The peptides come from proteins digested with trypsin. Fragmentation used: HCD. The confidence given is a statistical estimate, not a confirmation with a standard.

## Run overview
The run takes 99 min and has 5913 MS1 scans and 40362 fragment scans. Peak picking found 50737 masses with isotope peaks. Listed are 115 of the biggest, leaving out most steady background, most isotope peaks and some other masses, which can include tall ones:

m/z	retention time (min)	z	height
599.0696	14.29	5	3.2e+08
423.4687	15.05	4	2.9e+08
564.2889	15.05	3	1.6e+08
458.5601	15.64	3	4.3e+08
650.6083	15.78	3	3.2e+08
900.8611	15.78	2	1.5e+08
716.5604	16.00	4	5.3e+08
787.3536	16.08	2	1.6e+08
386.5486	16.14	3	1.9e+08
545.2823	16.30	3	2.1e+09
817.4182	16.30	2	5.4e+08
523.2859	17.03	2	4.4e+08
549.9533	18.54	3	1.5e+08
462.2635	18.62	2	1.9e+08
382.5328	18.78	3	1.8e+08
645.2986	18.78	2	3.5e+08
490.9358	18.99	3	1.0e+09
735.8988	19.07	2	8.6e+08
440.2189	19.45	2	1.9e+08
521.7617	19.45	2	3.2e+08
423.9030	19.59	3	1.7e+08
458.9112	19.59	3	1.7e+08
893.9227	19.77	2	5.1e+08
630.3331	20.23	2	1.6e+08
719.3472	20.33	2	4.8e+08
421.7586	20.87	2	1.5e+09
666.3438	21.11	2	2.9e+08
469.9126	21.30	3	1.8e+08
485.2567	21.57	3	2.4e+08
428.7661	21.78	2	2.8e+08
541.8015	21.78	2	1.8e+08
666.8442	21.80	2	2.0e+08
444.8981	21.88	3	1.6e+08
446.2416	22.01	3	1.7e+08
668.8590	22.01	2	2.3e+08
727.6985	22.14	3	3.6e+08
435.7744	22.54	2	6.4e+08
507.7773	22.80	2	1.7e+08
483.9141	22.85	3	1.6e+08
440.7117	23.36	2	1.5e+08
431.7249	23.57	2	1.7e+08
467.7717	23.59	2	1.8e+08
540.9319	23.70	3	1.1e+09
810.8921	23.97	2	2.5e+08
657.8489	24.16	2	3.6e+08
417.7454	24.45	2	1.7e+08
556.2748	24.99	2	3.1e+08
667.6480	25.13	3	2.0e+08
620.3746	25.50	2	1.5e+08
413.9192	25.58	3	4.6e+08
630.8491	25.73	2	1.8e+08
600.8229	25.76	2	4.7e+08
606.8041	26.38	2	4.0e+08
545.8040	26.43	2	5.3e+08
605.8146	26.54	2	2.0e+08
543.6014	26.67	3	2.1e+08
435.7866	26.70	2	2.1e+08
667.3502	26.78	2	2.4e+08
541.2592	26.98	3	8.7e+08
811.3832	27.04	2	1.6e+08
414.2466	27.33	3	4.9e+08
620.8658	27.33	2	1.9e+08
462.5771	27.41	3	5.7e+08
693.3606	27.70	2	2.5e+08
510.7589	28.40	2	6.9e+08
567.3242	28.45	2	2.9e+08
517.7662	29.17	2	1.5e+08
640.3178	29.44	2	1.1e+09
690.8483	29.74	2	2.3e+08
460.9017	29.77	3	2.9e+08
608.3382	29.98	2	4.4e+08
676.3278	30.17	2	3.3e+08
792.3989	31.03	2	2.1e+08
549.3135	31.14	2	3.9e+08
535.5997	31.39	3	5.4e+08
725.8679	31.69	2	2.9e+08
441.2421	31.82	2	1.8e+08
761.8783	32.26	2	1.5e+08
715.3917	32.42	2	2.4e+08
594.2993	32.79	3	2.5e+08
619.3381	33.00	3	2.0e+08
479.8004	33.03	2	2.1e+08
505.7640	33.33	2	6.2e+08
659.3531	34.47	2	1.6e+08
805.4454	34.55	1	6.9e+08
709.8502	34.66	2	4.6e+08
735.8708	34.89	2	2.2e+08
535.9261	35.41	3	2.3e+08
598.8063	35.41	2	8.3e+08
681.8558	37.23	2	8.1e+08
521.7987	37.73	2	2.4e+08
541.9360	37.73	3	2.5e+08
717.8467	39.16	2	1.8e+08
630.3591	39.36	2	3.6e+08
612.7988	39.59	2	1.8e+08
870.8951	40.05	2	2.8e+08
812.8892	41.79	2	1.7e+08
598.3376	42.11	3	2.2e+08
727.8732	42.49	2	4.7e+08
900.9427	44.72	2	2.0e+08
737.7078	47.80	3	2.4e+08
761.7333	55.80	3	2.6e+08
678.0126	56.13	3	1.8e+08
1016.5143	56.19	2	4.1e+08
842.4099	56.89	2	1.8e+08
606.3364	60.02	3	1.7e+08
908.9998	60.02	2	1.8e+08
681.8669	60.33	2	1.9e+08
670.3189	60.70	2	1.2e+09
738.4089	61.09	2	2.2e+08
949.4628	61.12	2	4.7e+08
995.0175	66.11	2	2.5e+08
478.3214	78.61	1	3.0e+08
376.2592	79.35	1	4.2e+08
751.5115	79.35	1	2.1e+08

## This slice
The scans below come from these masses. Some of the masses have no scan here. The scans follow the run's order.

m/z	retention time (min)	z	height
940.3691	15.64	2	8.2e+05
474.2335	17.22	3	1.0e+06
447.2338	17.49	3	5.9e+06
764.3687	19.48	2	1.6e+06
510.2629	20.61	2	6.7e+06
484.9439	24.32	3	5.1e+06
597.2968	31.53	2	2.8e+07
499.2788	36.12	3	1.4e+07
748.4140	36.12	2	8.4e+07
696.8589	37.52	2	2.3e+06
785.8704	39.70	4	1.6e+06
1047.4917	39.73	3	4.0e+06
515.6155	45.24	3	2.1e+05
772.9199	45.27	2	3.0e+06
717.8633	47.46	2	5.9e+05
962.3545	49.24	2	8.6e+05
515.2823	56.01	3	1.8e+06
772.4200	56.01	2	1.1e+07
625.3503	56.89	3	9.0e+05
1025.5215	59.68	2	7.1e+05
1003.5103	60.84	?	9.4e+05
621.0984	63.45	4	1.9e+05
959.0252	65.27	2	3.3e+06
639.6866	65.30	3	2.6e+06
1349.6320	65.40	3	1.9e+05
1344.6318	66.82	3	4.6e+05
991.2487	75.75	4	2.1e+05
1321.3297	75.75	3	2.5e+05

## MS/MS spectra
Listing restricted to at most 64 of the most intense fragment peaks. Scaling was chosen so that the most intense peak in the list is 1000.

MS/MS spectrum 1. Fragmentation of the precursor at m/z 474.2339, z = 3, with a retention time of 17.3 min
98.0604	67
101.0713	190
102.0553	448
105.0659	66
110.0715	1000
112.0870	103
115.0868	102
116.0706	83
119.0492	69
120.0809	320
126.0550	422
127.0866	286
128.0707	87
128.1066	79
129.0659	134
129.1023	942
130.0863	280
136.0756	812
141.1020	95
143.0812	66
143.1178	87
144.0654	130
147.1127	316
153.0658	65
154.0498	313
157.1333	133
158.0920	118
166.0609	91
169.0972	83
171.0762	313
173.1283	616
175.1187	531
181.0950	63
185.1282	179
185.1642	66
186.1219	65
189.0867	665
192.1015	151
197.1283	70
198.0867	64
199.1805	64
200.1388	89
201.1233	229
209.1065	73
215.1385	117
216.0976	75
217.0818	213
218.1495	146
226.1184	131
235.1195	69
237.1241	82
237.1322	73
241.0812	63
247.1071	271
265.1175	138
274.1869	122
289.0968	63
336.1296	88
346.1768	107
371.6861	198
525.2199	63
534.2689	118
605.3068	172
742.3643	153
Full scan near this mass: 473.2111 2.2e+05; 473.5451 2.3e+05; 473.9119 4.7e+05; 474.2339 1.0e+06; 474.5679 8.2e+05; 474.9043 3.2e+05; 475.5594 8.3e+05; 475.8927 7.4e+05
Ion assignments:
ion	m/z
y1 +K	147.1127
y2 +A	218.1495
y5 +GC(cam)V	534.2689
y6 +A	605.3068
y7 +H	742.3643
y7^2+	371.6861
b2 +SE	217.0818
y1-H2O	129.1023
y1-NH3	130.0863
y2-H2O	200.1388
y2-NH3	201.1233
a2	189.0867
internal AGC(cam)	289.0968
imm E	102.0553
imm H	110.0715
imm Y	136.0756
Candidate: SEYTVVHAGC(cam)VAK [99%]

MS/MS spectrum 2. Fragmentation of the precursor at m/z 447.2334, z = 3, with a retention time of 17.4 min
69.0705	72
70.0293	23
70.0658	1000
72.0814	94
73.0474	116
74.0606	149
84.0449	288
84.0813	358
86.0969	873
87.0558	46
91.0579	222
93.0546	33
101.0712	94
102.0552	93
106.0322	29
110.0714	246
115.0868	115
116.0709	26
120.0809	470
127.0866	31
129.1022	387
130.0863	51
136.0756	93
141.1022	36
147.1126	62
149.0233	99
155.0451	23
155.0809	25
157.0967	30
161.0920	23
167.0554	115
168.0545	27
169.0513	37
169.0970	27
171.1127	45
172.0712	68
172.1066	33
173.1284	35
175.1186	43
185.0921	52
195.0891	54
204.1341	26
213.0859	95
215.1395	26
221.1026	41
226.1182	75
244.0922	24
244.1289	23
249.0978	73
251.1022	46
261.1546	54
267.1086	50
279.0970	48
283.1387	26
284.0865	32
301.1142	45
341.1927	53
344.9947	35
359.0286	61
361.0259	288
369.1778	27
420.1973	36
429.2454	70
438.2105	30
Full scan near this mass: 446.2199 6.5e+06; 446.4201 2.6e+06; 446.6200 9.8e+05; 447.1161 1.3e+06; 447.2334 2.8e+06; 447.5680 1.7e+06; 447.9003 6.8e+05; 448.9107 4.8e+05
Ion assignments:
ion	m/z
y1 +K	147.1126
y1^2+	74.0606
y2 +G	204.1341
y3 +H	341.1927
b2 +IG	171.1127
y1-H2O	129.1022
y1-NH3	130.0863
internal GNE	301.1142
imm E-H2O	84.0449
imm K-NH3	84.0813
imm L/I	86.0969
imm N	87.0558
imm E	102.0552
imm H	110.0714
Candidate: IGNEIIETEHGK [80%]; else something else [20%]

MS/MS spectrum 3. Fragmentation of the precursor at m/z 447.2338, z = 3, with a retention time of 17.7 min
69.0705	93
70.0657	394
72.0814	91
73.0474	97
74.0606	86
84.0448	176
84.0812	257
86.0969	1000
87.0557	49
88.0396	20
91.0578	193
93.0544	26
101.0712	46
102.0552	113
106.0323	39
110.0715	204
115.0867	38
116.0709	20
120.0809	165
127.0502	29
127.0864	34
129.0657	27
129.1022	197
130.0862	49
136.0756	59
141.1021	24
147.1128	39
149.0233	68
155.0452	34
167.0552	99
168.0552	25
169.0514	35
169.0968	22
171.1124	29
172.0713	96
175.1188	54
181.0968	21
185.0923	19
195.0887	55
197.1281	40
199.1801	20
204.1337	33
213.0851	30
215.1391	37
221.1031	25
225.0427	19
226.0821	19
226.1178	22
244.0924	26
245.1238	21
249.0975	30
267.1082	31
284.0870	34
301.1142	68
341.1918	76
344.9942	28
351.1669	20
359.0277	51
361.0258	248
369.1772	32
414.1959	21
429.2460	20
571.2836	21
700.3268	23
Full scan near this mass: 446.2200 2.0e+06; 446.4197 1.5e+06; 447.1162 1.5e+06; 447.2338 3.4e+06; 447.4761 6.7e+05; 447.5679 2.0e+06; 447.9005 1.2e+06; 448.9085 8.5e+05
Ion assignments:
ion	m/z
y1 +K	147.1128
y1^2+	74.0606
y2 +G	204.1337
y3 +H	341.1918
y5 +TE	571.2836
y6 +E	700.3268
b2 +IG	171.1124
b4 +NE	414.1959
y1-H2O	129.1022
y1-NH3	130.0862
internal GNE	301.1142
imm E-H2O	84.0448
imm K-NH3	84.0812
imm L/I	86.0969
imm N	87.0557
imm E	102.0552
imm H	110.0715
Candidate: IGNEIIETEHGK [99%]

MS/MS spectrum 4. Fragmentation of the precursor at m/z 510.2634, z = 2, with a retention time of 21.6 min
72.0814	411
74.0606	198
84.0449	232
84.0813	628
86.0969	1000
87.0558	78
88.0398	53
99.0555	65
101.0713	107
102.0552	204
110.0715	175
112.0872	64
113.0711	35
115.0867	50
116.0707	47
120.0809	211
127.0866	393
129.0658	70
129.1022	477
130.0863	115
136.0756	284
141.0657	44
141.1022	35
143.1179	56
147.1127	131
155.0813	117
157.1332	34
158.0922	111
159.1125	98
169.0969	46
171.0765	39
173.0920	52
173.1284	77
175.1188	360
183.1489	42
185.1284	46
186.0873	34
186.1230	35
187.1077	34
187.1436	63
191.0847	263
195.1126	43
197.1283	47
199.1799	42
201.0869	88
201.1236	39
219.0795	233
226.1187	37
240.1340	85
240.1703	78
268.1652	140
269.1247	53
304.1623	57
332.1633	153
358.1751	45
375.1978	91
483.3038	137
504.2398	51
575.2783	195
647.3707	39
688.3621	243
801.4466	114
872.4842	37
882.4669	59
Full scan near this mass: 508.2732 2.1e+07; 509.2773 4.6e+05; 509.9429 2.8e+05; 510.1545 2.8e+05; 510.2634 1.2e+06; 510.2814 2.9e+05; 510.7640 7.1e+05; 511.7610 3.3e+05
Ion assignments:
ion	m/z
y1 +R	175.1188
y2 +E	304.1623
y3 +A	375.1978
y4 +E	504.2398
y5 +A	575.2783
y6 +L	688.3621
y7 +L	801.4466
y8 +A	872.4842
b2 +M(ox)A	219.0795
b3 +L	332.1633
y1-NH3	158.0922
y3-NH3	358.1751
b2-CH4SO	155.0813
b3-CH4SO	268.1652
a2	191.0847
imm E-H2O	84.0449
imm L/I	86.0969
imm E	102.0552
imm R-NH3	112.0872
Candidate: M(ox)ALLAEAER [99%]

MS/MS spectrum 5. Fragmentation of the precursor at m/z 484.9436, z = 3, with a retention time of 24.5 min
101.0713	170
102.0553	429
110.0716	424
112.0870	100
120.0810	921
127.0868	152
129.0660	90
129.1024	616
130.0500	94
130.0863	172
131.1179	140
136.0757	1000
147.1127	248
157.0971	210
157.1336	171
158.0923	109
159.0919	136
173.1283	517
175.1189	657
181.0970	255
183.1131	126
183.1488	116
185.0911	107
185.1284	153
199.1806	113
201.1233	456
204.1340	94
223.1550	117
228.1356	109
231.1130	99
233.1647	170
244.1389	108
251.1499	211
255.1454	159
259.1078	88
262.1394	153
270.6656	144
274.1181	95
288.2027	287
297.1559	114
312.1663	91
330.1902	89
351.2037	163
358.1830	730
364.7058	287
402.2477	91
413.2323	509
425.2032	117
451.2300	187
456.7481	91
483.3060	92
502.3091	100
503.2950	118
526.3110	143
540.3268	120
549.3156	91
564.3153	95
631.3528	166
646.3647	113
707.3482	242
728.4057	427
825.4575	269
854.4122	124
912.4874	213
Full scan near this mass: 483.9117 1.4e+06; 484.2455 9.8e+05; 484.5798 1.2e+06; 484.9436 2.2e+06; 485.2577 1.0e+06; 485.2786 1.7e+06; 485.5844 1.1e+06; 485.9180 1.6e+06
Ion assignments:
ion	m/z
y1 +R	175.1189
y4 +KQA	502.3091
y5 +E	631.3528
y6 +P	728.4057
y6^2+	364.7058
y7 +P	825.4575
y7^2+	413.2323
y8 +S	912.4874
y8^2+	456.7481
b3 +GGL	228.1356
y1-NH3	158.0923
b4-H2O	297.1559
imm Q	101.0713
imm E	102.0553
imm R-NH3	112.0870
Candidate: GGLSIISPPEKQAR [99%]

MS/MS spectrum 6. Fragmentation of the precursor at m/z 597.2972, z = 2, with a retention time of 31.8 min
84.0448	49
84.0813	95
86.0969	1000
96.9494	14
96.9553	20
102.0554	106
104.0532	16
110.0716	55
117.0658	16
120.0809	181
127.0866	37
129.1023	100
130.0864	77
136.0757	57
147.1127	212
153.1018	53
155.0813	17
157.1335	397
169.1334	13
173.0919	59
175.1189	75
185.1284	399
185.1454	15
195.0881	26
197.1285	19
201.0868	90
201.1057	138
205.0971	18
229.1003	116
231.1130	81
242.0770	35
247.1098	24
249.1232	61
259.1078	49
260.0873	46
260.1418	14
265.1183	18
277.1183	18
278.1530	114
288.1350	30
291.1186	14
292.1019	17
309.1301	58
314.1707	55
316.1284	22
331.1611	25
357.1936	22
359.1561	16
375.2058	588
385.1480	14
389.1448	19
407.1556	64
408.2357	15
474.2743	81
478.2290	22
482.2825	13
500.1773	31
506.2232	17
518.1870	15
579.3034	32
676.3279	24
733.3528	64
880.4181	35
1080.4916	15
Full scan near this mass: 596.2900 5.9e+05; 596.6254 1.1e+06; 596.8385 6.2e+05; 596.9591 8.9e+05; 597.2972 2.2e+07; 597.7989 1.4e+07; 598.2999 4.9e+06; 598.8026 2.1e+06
Ion assignments:
ion	m/z
y1 +K	147.1127
y2 +M	278.1530
y3 +P	375.2058
y4 +V	474.2743
y6 +SD	676.3279
y7 +G	733.3528
y8 +F	880.4181
b2 +IA	185.1284
b3 +E	314.1707
y1-H2O	129.1023
y1-NH3	130.0864
y2-H2O	260.1418
y3-H2O	357.1936
a2	157.1335
internal VP-CO	169.1334
internal AE-CO	173.0919
internal VP	197.1285
internal AE	201.0868
internal PM-CO	201.1057
internal FG	205.0971
internal PM	229.1003
internal GSD-H2O	242.0770
internal EF-CO	249.1232
internal EF-H2O	259.1078
internal GSD	260.0873
internal EF	277.1183
internal GSDV	359.1561
internal FGSD	407.1556
imm E-H2O	84.0448
imm K-NH3	84.0813
imm L/I	86.0969
imm E	102.0554
imm M	104.0532
imm F	120.0809
Candidate: IAEFGSDVPMK [99%]

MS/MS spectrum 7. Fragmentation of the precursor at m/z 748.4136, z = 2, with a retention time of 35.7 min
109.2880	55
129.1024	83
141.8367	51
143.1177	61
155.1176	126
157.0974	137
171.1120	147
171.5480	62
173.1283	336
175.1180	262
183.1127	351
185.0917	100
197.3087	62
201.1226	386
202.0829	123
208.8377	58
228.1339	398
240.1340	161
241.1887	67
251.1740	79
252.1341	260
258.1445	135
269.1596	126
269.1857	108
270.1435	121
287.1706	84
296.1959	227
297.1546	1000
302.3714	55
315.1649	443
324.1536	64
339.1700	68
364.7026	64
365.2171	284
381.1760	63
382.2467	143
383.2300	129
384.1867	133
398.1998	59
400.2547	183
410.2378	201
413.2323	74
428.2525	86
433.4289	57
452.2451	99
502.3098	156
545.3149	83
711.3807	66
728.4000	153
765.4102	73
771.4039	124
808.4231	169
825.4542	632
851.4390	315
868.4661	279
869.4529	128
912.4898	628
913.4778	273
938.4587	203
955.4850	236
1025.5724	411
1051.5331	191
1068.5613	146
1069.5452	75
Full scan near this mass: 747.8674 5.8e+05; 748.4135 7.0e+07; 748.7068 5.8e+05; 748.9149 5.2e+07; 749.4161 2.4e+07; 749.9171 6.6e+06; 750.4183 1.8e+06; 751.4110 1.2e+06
Ion assignments: -
Candidate: no reliable match

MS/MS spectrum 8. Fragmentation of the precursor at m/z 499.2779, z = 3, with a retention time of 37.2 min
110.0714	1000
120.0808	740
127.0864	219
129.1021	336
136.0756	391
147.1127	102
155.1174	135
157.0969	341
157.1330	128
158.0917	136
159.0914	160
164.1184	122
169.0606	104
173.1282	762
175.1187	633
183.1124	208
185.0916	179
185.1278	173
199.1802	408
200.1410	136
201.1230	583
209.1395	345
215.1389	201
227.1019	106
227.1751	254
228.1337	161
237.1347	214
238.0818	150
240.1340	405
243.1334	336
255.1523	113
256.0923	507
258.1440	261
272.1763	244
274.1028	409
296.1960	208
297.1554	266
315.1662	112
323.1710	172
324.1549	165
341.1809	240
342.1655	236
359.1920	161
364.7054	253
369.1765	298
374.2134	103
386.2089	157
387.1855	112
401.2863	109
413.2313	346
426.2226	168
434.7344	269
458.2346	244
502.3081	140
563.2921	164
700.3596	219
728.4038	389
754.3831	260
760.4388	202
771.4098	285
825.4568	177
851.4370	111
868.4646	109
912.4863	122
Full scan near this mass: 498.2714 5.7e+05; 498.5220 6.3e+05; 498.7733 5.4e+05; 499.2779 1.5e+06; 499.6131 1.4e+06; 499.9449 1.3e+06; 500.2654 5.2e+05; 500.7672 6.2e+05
Ion assignments: -
Candidate: no peptide assigned

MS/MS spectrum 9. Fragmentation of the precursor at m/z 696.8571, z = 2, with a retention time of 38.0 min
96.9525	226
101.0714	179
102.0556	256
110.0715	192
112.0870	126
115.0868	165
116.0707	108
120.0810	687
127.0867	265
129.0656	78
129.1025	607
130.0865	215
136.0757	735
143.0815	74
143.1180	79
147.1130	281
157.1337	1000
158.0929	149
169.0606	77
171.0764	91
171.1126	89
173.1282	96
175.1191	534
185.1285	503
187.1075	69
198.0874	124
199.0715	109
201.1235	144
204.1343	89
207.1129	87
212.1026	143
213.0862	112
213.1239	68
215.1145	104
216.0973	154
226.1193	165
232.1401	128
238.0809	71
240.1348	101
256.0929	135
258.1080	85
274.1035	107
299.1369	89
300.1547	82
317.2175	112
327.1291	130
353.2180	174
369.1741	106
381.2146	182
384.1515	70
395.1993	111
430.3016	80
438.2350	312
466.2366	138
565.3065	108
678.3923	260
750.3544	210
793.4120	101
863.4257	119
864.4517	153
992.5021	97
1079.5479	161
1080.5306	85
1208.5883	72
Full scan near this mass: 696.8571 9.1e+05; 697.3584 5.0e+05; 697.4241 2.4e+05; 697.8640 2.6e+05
Ion assignments:
ion	m/z
y1 +R	175.1191
y2 +G	232.1401
y3 +Y	395.1993
y4 +A	466.2366
y5 +V	565.3065
y6 +L	678.3923
y7 +D	793.4120
y8 +A	864.4517
y10 +GA	992.5021
y11 +S	1079.5479
y12 +E	1208.5883
b2 +AI	185.1285
y1-NH3	158.0929
y2-NH3	215.1145
a2	157.1337
internal SGA-H2O	198.0874
internal SGA	216.0973
internal ESG-H2O	256.0929
internal AAD	258.1080
internal ESG	274.1035
internal ADL	300.1547
imm E	102.0556
imm R-NH3	112.0870
imm Y	136.0757
Candidate: AIESGAADLVAYGR [99%]

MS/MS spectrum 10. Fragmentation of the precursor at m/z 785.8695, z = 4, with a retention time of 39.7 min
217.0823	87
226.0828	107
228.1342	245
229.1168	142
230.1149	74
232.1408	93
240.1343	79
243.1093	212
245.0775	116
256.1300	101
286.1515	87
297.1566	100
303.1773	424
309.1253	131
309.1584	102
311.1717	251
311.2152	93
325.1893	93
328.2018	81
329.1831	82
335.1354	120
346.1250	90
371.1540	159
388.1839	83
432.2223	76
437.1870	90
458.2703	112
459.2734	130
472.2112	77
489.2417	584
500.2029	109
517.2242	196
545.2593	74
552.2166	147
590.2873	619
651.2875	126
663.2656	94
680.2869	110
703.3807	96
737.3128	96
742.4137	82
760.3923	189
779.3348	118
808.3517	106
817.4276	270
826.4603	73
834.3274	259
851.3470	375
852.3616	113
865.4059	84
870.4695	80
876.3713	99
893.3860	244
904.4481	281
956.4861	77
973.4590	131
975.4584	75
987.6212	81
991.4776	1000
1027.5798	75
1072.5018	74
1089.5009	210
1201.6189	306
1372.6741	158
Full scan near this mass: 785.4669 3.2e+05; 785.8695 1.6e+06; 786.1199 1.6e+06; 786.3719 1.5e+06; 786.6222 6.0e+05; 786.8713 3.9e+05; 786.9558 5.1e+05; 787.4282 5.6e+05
Ion assignments:
ion	m/z
y2 +GR	232.1408
y3 +A	303.1773
y4 +E	432.2223
y5 +G	489.2417
y6 +T	590.2873
y7 +L	703.3807
y8 +G	760.3923
y9 +G	817.4276
y10 +S	904.4481
y11 +S	991.4776
y13 +PI	1201.6189
y15 +GN	1372.6741
b3 +(carb)-KTD	388.1839
b4 +E	517.2242
b5 +Y	680.2869
b6 +G	737.3128
b7 +N	851.3470
y3-NH3	286.1515
y5-NH3	472.2112
y11-H2O	973.4590
b2-NH3	256.1300
b3-NH3	371.1540
b4-NH3	500.2029
b5-NH3	663.2656
b7-NH3	834.3274
b15-NH3^2+	876.3713
internal TD	217.0823
internal QV	228.1342
internal NQ	243.1093
internal DE	245.0775
internal NPV	311.1717
internal NPI	325.1893
internal GGLT	329.1831
internal YGN	335.1354
internal TDE	346.1250
internal QHGN	437.1870
Candidate: (carb)-KTDEYGNPVNQVDQHGNPISSGGLTGEAGR [80%]; else K(carb)TDEYGNPVNQVDQHGNPISSGGLTGEAGR [10%]
Positional isomers that this scan does not fully resolve.

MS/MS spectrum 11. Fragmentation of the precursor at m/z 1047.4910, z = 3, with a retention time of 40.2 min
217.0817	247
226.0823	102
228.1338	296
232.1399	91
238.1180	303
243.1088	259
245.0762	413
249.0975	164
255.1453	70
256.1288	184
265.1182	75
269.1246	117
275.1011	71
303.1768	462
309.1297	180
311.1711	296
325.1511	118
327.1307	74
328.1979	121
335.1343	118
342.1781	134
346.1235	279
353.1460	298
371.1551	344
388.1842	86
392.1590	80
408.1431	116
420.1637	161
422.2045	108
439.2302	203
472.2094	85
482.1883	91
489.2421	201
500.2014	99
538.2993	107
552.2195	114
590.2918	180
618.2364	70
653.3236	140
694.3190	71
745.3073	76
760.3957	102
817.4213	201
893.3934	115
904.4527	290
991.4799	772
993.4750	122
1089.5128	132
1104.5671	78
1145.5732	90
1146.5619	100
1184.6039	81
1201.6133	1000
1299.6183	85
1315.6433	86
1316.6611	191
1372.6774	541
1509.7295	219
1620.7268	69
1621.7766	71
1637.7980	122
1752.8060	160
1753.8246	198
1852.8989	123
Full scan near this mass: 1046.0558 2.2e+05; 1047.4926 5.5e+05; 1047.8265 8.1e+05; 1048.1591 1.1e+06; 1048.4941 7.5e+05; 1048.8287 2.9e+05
Ion assignments:
ion	m/z
y2 +GR	232.1399
y3 +A	303.1768
y5 +GE	489.2421
y6 +T	590.2918
y8 +GL	760.3957
y9 +G	817.4213
y10 +S	904.4527
y11 +S	991.4799
y12 +I	1104.5671
y13 +P	1201.6133
y14 +N	1315.6433
y15 +G	1372.6774
y16 +H	1509.7295
y17 +Q	1637.7980
y18 +D	1752.8060
y23^2+	1145.5732
b3 +K(carb)TD	388.1842
y5-NH3	472.2094
y13-NH3	1184.6039
b2-H2O	255.1453
b2-NH3	256.1288
b3-NH3	371.1551
b4-NH3	500.2014
internal TD	217.0817
internal QV	228.1338
internal NQ	243.1088
internal DE	245.0762
internal GNP	269.1246
internal HGN	309.1297
internal NPV	311.1711
internal YGN	335.1343
internal VNQ	342.1781
internal TDE	346.1235
internal DEY	408.1431
internal PVNQ	439.2302
internal PVNQV	538.2993
internal PVNQVD	653.3236
Candidate: K(carb)TDEYGNPVNQVDQHGNPISSGGLTGEAGR [55%]; else (carb)-KTDEYGNPVNQVDQHGNPISSGGLTGEAGR [35%]
Positional isomers that this scan does not fully resolve.

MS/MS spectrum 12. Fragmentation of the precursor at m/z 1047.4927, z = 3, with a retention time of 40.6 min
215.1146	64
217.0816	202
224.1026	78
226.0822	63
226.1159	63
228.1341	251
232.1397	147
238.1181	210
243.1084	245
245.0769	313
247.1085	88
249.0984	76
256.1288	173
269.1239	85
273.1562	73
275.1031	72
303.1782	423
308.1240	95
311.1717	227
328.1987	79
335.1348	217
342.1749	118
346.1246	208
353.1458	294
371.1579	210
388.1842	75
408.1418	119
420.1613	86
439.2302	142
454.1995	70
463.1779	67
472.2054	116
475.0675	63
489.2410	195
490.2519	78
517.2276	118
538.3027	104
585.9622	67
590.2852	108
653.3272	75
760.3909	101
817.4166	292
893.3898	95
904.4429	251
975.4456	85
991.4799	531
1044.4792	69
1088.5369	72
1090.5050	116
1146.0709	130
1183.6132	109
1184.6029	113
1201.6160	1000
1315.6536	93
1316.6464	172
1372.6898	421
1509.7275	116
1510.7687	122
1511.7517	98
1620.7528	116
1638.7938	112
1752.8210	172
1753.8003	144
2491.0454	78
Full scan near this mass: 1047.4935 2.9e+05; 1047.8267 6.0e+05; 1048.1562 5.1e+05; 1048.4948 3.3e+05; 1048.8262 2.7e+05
Ion assignments:
ion	m/z
y2 +GR	232.1397
y3 +A	303.1782
y5 +GE	489.2410
y6 +T	590.2852
y8 +GL	760.3909
y9 +G	817.4166
y10 +S	904.4429
y11 +S	991.4799
y13 +PI	1201.6160
y14 +N	1315.6536
y15 +G	1372.6898
y16 +H	1509.7275
y18 +DQ	1752.8210
b2 +K(carb)T	273.1562
b3 +D	388.1842
b4 +E	517.2276
y2-NH3	215.1146
y13-H2O	1183.6132
y13-NH3	1184.6029
y17-NH3	1620.7528
y22-NH3^2+	1088.5369
b2-NH3	256.1288
b3-NH3	371.1579
internal TD	217.0816
internal QV	228.1341
internal NQ	243.1084
internal DE	245.0769
internal GNP	269.1239
internal NPV	311.1717
internal YGN	335.1348
internal VNQ	342.1749
internal TDE	346.1246
internal DEY	408.1418
internal PVNQ	439.2302
internal PVNQVD	653.3272
Candidate: K(carb)TDEYGNPVNQVDQHGNPISSGGLTGEAGR [75%]; else (carb)-KTDEYGNPVNQVDQHGNPISSGGLTGEAGR [15%]
Positional isomers that this scan does not fully resolve.

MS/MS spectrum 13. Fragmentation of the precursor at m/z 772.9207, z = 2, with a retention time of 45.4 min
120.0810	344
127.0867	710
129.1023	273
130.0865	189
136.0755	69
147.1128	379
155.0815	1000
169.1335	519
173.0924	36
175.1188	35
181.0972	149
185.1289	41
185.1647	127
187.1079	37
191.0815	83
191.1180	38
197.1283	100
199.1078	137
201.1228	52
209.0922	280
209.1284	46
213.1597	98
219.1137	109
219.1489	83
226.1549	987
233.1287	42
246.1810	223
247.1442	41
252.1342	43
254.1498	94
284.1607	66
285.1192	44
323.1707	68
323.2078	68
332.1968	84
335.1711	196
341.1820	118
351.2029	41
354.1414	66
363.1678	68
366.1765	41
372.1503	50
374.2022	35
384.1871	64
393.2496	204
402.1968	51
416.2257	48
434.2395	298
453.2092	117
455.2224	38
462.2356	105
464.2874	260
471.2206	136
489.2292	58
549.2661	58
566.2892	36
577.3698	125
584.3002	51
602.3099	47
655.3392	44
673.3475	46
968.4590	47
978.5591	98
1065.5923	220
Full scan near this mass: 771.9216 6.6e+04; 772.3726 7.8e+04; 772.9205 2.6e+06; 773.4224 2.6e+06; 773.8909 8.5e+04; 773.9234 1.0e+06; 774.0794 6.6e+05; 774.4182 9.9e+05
Ion assignments:
ion	m/z
y1 +K	147.1128
y2 +V	246.1810
y3 +F	393.2496
y4 +A	464.2874
y5 +I	577.3698
y10	978.5591
y11 +S	1065.5923
b11	968.4590
y1-H2O	129.1023
y1-NH3	130.0865
b2-H2O	209.0922
b4-H2O	363.1678
b5-H2O	462.2356
b6-H2O	549.2661
a2	199.1078
internal PGP	252.1342
internal GPV	254.1498
internal PVS	284.1607
internal IAF	332.1968
internal GPVS	341.1820
internal PGPV	351.2029
imm F	120.0810
Candidate: EPGPVSGGSTVIAFVK [90%]

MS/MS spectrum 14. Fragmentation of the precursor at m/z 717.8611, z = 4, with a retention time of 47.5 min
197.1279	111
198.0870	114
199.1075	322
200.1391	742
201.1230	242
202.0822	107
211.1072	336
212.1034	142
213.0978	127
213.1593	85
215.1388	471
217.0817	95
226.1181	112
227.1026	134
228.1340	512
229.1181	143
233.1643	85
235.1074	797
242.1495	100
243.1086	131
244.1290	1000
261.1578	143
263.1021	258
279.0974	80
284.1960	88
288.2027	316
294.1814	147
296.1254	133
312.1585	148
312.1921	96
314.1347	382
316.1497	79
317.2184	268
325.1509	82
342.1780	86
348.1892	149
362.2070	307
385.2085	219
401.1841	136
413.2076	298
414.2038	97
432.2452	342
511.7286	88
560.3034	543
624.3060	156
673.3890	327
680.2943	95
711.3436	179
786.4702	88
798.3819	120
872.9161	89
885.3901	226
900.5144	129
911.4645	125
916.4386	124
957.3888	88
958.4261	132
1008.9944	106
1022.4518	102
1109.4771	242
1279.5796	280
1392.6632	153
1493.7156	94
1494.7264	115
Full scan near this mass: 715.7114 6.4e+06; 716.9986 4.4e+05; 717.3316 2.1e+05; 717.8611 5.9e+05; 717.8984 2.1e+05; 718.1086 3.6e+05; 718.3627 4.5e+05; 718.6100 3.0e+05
Ion assignments:
ion	m/z
y5	624.3060
y6 +S	711.3436
y7 +C(pam)	885.3901
y8 +H	1022.4518
y8^2+	511.7286
y9 +S	1109.4771
y11 +GI	1279.5796
y12 +I	1392.6632
y13 +T	1493.7156
y16^2+ +GGH	872.9161
y17^2+ +S	916.4386
b2 +NL	228.1340
b3 +N	342.1780
b2-NH3	211.1072
b3-NH3	325.1509
a2	200.1391
internal SGG	202.0822
internal VAL	284.1960
internal PTD-H2O	296.1254
internal PTD	314.1347
internal TDV	316.1497
internal DVVA	385.2085
y13 13C	1494.7264
Candidate: NLNPTDVVALSGGHTIGISHC(pam)SSFTNR [40%]; else something else [60%]

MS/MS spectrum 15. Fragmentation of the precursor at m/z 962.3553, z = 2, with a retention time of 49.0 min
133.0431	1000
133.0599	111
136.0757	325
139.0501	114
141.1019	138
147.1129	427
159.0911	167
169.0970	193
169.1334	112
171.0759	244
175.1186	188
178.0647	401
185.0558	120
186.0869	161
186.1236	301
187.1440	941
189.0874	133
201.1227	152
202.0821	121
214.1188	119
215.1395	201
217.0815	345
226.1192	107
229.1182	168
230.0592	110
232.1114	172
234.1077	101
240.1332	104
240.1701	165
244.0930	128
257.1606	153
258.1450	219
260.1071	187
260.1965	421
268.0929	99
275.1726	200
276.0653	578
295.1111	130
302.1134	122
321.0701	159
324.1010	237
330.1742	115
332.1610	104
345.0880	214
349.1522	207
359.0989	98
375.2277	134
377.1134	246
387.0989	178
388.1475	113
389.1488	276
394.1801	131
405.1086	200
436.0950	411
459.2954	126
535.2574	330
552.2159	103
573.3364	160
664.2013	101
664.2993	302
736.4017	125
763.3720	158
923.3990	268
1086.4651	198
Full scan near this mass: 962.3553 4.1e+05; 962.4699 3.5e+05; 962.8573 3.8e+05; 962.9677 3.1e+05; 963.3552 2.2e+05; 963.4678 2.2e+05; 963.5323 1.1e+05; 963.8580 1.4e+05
Ion assignments:
ion	m/z
y1 +K	147.1129
y2 +I	260.1965
y3 +D	375.2277
y4 +C(cam)	535.2574
y5 +E	664.2993
y6 +V	763.3720
y7 +C(cam)	923.3990
y8 +Y	1086.4651
b2 +TD	217.0815
b3 +C(cam)	377.1134
b3-H2O	359.0989
a2	189.0874
internal EC(cam)D-H2O	387.0989
internal C(cam)VE	389.1488
internal EC(cam)D	405.1086
internal DC(cam)C(cam)	436.0950
internal YC(cam)VE	552.2159
imm C(cam)	133.0431
imm Y	136.0757
imm W	159.0911
Candidate: TDC(cam)C(cam)DWYC(cam)VEC(cam)DIK [99%]

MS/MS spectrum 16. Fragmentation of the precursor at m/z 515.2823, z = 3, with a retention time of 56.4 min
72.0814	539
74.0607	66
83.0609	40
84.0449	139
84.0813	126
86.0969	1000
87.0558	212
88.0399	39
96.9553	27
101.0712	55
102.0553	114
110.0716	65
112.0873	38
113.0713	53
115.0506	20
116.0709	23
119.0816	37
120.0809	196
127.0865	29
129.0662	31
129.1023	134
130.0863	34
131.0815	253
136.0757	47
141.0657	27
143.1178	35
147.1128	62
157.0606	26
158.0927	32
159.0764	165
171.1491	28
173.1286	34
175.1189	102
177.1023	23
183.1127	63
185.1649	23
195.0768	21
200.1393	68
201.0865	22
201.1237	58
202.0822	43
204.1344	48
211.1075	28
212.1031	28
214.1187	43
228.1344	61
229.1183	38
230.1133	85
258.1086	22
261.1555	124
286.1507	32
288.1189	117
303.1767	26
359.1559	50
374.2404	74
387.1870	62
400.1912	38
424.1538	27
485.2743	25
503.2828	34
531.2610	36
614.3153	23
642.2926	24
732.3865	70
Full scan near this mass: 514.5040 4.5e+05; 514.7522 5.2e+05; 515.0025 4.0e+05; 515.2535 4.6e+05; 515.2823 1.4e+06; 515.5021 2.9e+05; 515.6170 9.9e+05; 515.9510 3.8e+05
Ion assignments:
ion	m/z
y1 +K	147.1128
y1^2+	74.0607
y2 +G	204.1344
y3 +G	261.1555
y3^2+	131.0815
y4 +L	374.2404
y5 +E	503.2828
y7 +TQ	732.3865
b2 +SA	159.0764
b3 +E	288.1189
b4 +V	387.1870
y1-H2O	129.1023
y1-NH3	130.0863
y5-H2O	485.2743
y6-NH3	614.3153
b2-H2O	141.0657
internal GG	115.0506
internal VT-CO	173.1286
internal VT-H2O	183.1127
internal NL-CO	200.1393
internal AE	201.0865
internal VT	201.1237
internal EV-H2O	211.1075
internal TQ-H2O	212.1031
internal VN	214.1187
internal NL	228.1344
internal EV	229.1183
internal TQ	230.1133
internal QE	258.1086
internal TQE	359.1559
imm V	72.0814
imm E-H2O	84.0449
imm K-NH3	84.0813
imm L/I	86.0969
imm N	87.0558
imm Q	101.0712
imm E	102.0553
Candidate: SAEVVNLVTQELGGK [98%]

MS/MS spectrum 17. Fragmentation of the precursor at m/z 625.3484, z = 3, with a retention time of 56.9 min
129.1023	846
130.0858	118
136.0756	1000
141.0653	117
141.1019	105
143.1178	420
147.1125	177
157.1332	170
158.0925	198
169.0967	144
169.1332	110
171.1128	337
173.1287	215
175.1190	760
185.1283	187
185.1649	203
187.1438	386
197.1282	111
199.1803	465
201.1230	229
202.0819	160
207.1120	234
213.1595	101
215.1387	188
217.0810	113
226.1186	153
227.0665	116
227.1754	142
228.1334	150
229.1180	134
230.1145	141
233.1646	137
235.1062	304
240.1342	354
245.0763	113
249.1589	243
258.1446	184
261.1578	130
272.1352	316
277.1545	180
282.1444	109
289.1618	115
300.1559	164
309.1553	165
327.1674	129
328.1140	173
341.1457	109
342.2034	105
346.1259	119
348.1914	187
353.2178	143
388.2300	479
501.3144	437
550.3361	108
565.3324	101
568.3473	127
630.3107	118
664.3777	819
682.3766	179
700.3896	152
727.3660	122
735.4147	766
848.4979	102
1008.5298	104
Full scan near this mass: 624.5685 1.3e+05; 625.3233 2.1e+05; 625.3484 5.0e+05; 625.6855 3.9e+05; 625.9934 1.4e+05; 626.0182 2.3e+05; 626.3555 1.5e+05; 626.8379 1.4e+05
Ion assignments:
ion	m/z
y1 +R	175.1190
y2 +N	289.1618
y3 +V	388.2300
y4 +L	501.3144
y5 +Y	664.3777
y6 +A	735.4147
y7 +I	848.4979
b2 +ED	245.0763
b3 +T	346.1259
b6 +IKL	700.3896
y1-NH3	158.0925
y2-NH3	272.1352
b2-H2O	227.0665
b3-H2O	328.1140
b6-H2O	682.3766
b10-H2O	1008.5298
a2	217.0810
internal PA-CO	141.1019
internal IA-CO	157.1332
internal PA	169.0967
internal IA	185.1283
internal LV-CO	185.1649
internal TI-CO	187.1438
internal TI-H2O	197.1282
internal AY-CO	207.1120
internal LV	213.1595
internal TI	215.1387
internal PAG	226.1186
internal AGT	230.1145
internal AY	235.1062
internal YL-CO	249.1589
internal YL	277.1545
internal PAGT	327.1674
internal IAY	348.1914
imm Y	136.0756
Candidate: EDTIKLPAGTIAYLVNR [99%]

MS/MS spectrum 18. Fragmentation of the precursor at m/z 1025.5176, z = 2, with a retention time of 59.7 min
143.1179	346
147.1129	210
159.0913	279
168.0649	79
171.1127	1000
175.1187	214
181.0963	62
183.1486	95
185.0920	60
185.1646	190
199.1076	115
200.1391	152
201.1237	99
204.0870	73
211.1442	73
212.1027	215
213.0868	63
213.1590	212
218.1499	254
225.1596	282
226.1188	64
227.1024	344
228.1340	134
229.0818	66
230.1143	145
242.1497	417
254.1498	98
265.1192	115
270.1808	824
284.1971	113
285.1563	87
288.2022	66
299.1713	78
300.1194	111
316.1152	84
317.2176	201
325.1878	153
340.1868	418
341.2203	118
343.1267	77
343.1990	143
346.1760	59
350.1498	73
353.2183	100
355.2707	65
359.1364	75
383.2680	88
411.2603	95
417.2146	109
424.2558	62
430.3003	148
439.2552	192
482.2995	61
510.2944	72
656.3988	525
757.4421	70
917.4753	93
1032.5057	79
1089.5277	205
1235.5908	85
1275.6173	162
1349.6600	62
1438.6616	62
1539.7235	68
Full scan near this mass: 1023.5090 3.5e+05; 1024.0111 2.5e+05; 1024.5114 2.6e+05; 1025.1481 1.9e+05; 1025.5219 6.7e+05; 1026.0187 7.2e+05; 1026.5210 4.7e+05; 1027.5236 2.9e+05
Ion assignments:
ion	m/z
y1 +K	147.1129
y2 +A	218.1499
y3 +V	317.2176
y4 +L	430.3003
y6 +PE	656.3988
y7 +T	757.4421
y8 +C(cam)	917.4753
y9 +D	1032.5057
y10 +G	1089.5277
y11 +W	1275.6173
y12 +Y	1438.6616
y13 +T	1539.7235
b2 +VA	171.1127
b3 +V	270.1808
b4 +L	383.2680
y2-H2O	200.1391
y2-NH3	201.1237
a2	143.1179
a4	355.2707
internal TP-H2O	181.0963
internal VL-CO	185.1646
internal TP	199.1076
internal QT-H2O	212.1027
internal VL	213.1590
internal PE	227.1024
internal QT	230.1143
internal LQ	242.1497
internal TY	265.1192
internal AVL	284.1971
internal LQT-H2O	325.1878
internal PEL	340.1868
internal VLQ	341.2203
internal LQT	343.1990
internal YW	350.1498
internal WGD	359.1364
internal PELV	439.2552
internal PELVA	510.2944
imm W	159.0913
Candidate: VAVLQTYWGDC(cam)TPELVAK [99%]

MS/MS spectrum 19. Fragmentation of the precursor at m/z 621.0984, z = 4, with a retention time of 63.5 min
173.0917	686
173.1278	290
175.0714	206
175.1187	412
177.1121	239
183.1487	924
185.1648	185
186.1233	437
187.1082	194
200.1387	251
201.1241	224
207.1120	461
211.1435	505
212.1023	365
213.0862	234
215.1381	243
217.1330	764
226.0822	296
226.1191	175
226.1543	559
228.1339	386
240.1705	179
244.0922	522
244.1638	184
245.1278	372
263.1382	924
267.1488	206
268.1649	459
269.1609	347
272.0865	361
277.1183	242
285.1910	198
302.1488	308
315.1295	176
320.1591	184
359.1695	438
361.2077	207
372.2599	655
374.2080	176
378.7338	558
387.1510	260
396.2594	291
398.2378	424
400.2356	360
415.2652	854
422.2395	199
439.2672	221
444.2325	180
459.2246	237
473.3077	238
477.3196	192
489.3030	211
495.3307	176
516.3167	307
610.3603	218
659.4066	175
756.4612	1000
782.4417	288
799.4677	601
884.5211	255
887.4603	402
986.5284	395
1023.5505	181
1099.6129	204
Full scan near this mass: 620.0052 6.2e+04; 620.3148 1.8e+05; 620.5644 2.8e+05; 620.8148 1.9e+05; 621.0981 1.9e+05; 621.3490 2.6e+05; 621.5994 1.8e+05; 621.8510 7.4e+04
Ion assignments: -
Candidate: no peptide assigned

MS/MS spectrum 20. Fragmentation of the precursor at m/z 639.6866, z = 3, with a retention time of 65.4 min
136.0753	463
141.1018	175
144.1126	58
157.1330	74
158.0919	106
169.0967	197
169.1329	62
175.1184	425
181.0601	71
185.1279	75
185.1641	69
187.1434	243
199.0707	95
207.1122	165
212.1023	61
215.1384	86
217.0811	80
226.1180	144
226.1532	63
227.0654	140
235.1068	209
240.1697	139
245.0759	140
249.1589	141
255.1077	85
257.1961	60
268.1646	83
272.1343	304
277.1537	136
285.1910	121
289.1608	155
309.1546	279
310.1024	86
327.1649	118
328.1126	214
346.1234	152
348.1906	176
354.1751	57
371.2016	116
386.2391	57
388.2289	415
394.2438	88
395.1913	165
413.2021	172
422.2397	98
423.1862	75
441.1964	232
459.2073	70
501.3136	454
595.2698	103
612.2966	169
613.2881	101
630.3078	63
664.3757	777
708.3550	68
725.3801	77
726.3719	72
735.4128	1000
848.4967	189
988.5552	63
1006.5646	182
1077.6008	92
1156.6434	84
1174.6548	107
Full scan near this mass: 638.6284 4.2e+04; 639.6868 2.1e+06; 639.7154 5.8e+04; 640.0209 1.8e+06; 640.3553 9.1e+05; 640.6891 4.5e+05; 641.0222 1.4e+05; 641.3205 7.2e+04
Compared with scan 17, this peptide measures about 43.01 Da heavier. The peaks in common include that scan's b3, y1, y2, y3, y4, y5, y6 and y7.
Ion assignments:
ion	m/z
y1 +R	175.1184
y2 +N	289.1608
y3 +V	388.2289
y4 +L	501.3136
y5 +Y	664.3757
y6 +A	735.4128
y7 +I	848.4967
y9 +GT	1006.5646
y10 +A	1077.6008
y11 +P	1174.6548
b2 +ED	245.0759
b3 +T	346.1234
b4 +I	459.2073
b5 +K(carb)	630.3078
y1-NH3	158.0919
y2-NH3	272.1343
y3-NH3	371.2016
y9-H2O	988.5552
y11-H2O	1156.6434
b2-H2O	227.0654
b3-H2O	328.1126
b4-H2O	441.1964
b5-H2O	612.2966
b6-H2O	725.3801
b6-NH3	726.3719
a2	217.0811
internal PA-CO	141.1018
internal IA-CO	157.1330
internal PA	169.0967
internal IA	185.1279
internal TI-CO	187.1434
internal AY-CO	207.1122
internal TI	215.1384
internal PAG	226.1180
internal AY	235.1068
internal YL-CO	249.1589
internal IK(carb)-CO	257.1961
internal YL	277.1537
internal IK(carb)	285.1910
internal PAGT	327.1649
internal IAY	348.1906
internal TIK(carb)	386.2391
imm Y	136.0753
Candidate: EDTIK(carb)LPAGTIAYLVNR [90%]

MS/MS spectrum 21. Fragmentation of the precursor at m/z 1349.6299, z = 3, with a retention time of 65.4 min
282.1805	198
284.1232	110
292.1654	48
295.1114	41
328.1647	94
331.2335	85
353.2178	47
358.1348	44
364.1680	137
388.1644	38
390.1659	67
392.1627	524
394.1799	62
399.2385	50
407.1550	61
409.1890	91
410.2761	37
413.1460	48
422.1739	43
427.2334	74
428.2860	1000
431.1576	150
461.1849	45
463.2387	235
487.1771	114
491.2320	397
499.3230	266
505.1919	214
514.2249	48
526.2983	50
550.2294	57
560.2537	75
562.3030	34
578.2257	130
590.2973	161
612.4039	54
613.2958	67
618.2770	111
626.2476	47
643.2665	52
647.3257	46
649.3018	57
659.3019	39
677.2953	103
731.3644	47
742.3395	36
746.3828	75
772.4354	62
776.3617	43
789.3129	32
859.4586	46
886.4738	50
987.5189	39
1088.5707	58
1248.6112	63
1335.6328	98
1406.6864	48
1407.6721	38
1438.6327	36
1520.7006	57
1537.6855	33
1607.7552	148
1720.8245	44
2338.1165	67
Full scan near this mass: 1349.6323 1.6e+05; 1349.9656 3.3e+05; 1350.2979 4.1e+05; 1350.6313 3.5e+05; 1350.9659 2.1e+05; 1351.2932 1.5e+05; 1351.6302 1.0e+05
Ion assignments:
ion	m/z
y3 +LAK	331.2335
y4 +P	428.2860
y5 +A	499.3230
y6 +L	612.4039
y7 +C(cam)	772.4354
y8 +N	886.4738
y9 +T	987.5189
y10 +T	1088.5707
y11 +C(cam)	1248.6112
y12 +S	1335.6328
y13 +A	1406.6864
y14 +N	1520.7006
y15 +S	1607.7552
y16 +I	1720.8245
y21	2338.1165
b3 +DAP	284.1232
b4 +M(ox)	431.1576
b5 +F	578.2257
b6 +V	677.2953
b7 +V	776.3617
y4-H2O	410.2761
b4-H2O	413.1460
b5-CH4SO	514.2249
b6-CH4SO	613.2958
a5	550.2294
a6	649.3018
internal LAP	282.1805
internal YK	292.1654
internal M(ox)F	295.1114
internal APLA	353.2178
internal NEN	358.1348
internal NC(cam)L	388.1644
internal PEY	390.1659
internal PM(ox)F	392.1627
internal M(ox)FV	394.1799
internal NEY	407.1550
internal NENE	487.1771
internal PM(ox)FV	491.2320
internal PEYD	505.1919
internal PM(ox)FVV	590.2973
internal PEYDI	618.2770
Candidate: DAPM(ox)FVVGVNENEYKPEYDIISNASC(cam)TTNC(cam)LAPLAK [99%]

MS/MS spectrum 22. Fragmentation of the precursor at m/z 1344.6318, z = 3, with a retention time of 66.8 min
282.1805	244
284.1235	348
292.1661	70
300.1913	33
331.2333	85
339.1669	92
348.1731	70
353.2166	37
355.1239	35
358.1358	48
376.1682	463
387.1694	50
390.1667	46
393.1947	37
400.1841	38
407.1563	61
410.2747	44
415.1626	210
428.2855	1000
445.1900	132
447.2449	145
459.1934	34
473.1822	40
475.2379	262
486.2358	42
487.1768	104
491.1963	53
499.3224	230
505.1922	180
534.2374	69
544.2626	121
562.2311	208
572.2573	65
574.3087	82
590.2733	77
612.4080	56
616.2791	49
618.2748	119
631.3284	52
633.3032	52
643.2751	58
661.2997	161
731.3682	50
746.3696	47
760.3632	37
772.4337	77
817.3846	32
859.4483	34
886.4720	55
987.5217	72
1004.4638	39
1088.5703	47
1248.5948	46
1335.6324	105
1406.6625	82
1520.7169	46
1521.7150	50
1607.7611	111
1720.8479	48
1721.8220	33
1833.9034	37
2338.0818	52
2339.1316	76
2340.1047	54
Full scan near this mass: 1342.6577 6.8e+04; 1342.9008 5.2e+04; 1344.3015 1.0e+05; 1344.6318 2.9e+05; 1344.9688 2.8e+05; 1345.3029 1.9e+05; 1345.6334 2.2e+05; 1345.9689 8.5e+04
Ion assignments:
ion	m/z
y3 +LAK	331.2333
y4 +P	428.2855
y5 +A	499.3224
y6 +L	612.4080
y7 +C(cam)	772.4337
y8 +N	886.4720
y9 +T	987.5217
y10 +T	1088.5703
y11 +C(cam)	1248.5948
y12 +S	1335.6324
y13 +A	1406.6625
y14 +N	1520.7169
y15 +S	1607.7611
y16 +I	1720.8479
y17 +I	1833.9034
y21	2338.0818
b3 +DAP	284.1235
b4 +M	415.1626
b5 +F	562.2311
b6 +V	661.2997
b7 +V	760.3632
b8 +G	817.3846
y4-H2O	410.2747
y11-NH3^2+	616.2791
b6-H2O	643.2751
a4	387.1694
a5	534.2374
a6	633.3032
internal LAP	282.1805
internal YK	292.1661
internal APLA	353.2166
internal NEN	358.1358
internal PMF	376.1682
internal PEY	390.1667
internal NEY	407.1563
internal PMFV	475.2379
internal NENE	487.1768
internal PEYD	505.1922
internal PEYDI	618.2748
internal PMFVVG	631.3284
y14 13C	1521.7150
Candidate: DAPMFVVGVNENEYKPEYDIISNASC(cam)TTNC(cam)LAPLAK as its M+1 isotope [50%]; else DAPMFVVGVN(deam)ENEYKPEYDIISNASC(cam)TTNC(cam)LAPLAK [25%]; else DAPMFVVGVNEN(deam)EYKPEYDIISNASC(cam)TTNC(cam)LAPLAK [25%]
Deamidation and a 13C precursor both add about 1 Da.

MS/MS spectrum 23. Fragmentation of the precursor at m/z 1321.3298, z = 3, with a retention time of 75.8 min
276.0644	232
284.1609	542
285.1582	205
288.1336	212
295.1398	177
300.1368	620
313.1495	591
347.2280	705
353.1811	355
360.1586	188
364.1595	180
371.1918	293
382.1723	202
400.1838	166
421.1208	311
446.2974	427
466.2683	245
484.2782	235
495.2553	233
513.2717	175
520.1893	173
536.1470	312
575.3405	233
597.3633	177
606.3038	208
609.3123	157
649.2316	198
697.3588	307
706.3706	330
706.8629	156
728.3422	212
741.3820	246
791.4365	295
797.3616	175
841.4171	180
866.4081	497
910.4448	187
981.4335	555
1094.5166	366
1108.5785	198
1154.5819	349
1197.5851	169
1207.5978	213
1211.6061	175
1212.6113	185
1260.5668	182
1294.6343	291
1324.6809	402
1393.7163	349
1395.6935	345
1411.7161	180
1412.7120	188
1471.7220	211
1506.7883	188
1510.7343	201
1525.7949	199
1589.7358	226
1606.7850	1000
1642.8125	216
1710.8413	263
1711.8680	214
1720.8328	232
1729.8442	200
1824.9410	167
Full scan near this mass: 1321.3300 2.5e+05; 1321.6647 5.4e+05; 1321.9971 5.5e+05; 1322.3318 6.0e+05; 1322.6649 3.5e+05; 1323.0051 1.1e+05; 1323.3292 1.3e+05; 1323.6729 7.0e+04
Ion assignments:
ion	m/z
y3 +LSK	347.2280
y4 +V	446.2974
y5 +E	575.3405
y6 +M	706.3706
y7 +C(cam)	866.4081
y8 +D	981.4335
y9 +L	1094.5166
y10 +L	1207.5978
y11 +S	1294.6343
y12 +T	1395.6935
y14 +PN	1606.7850
y15 +N	1720.8328
b11	1108.5785
b14 +SFE	1471.7220
y14-NH3	1589.7358
b3-H2O	300.1368
b13-H2O	1324.6809
b15-H2O	1510.7343
b17-H2O	1710.8413
internal DC(cam)	276.0644
internal SVP	284.1609
internal WT	288.1336
internal PNT-H2O	295.1398
internal PNT	313.1495
internal MEV	360.1586
internal PVSS	371.1918
internal PNTS	400.1838
internal C(cam)ME	421.1208
internal PVSSI	484.2782
internal LDC(cam)M	520.1893
internal DC(cam)ME	536.1470
internal PVSSII	597.3633
Candidate: MSVPVSSIIGHSFEGLSLWTLNPNTSLLDC(cam)MEVLSK [90%]

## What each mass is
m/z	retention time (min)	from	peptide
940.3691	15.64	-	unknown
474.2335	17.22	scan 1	SEYTVVHAGC(cam)VAK
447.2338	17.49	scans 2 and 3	IGNEIIETEHGK
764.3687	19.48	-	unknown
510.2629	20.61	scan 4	M(ox)ALLAEAER
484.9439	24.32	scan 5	GGLSIISPPEKQAR
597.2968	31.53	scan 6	IAEFGSDVPMK
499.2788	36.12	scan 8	unknown
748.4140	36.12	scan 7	unknown
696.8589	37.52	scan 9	AIESGAADLVAYGR
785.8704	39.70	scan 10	(carb)-KTDEYGNPVNQVDQHGNPISSGGLTGEAGR (site uncertain)
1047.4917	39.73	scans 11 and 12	K(carb)TDEYGNPVNQVDQHGNPISSGGLTGEAGR (site uncertain)
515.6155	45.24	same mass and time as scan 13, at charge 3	EPGPVSGGSTVIAFVK
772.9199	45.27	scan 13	EPGPVSGGSTVIAFVK
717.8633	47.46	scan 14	NLNPTDVVALSGGHTIGISHC(pam)SSFTNR (only a guess)
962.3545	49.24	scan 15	TDC(cam)C(cam)DWYC(cam)VEC(cam)DIK
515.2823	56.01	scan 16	SAEVVNLVTQELGGK
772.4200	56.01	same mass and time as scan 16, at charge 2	SAEVVNLVTQELGGK
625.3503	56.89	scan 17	EDTIKLPAGTIAYLVNR
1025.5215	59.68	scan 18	VAVLQTYWGDC(cam)TPELVAK
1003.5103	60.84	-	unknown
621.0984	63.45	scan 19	unknown
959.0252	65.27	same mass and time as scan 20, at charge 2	EDTIK(carb)LPAGTIAYLVNR
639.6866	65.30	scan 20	EDTIK(carb)LPAGTIAYLVNR
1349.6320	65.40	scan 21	DAPM(ox)FVVGVNENEYKPEYDIISNASC(cam)TTNC(cam)LAPLAK
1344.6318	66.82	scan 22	DAPMFVVGVNENEYKPEYDIISNASC(cam)TTNC(cam)LAPLAK as its M+1 isotope (uncertain)
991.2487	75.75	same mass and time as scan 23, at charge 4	MSVPVSSIIGHSFEGLSLWTLNPNTSLLDC(cam)MEVLSK
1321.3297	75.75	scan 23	MSVPVSSIIGHSFEGLSLWTLNPNTSLLDC(cam)MEVLSK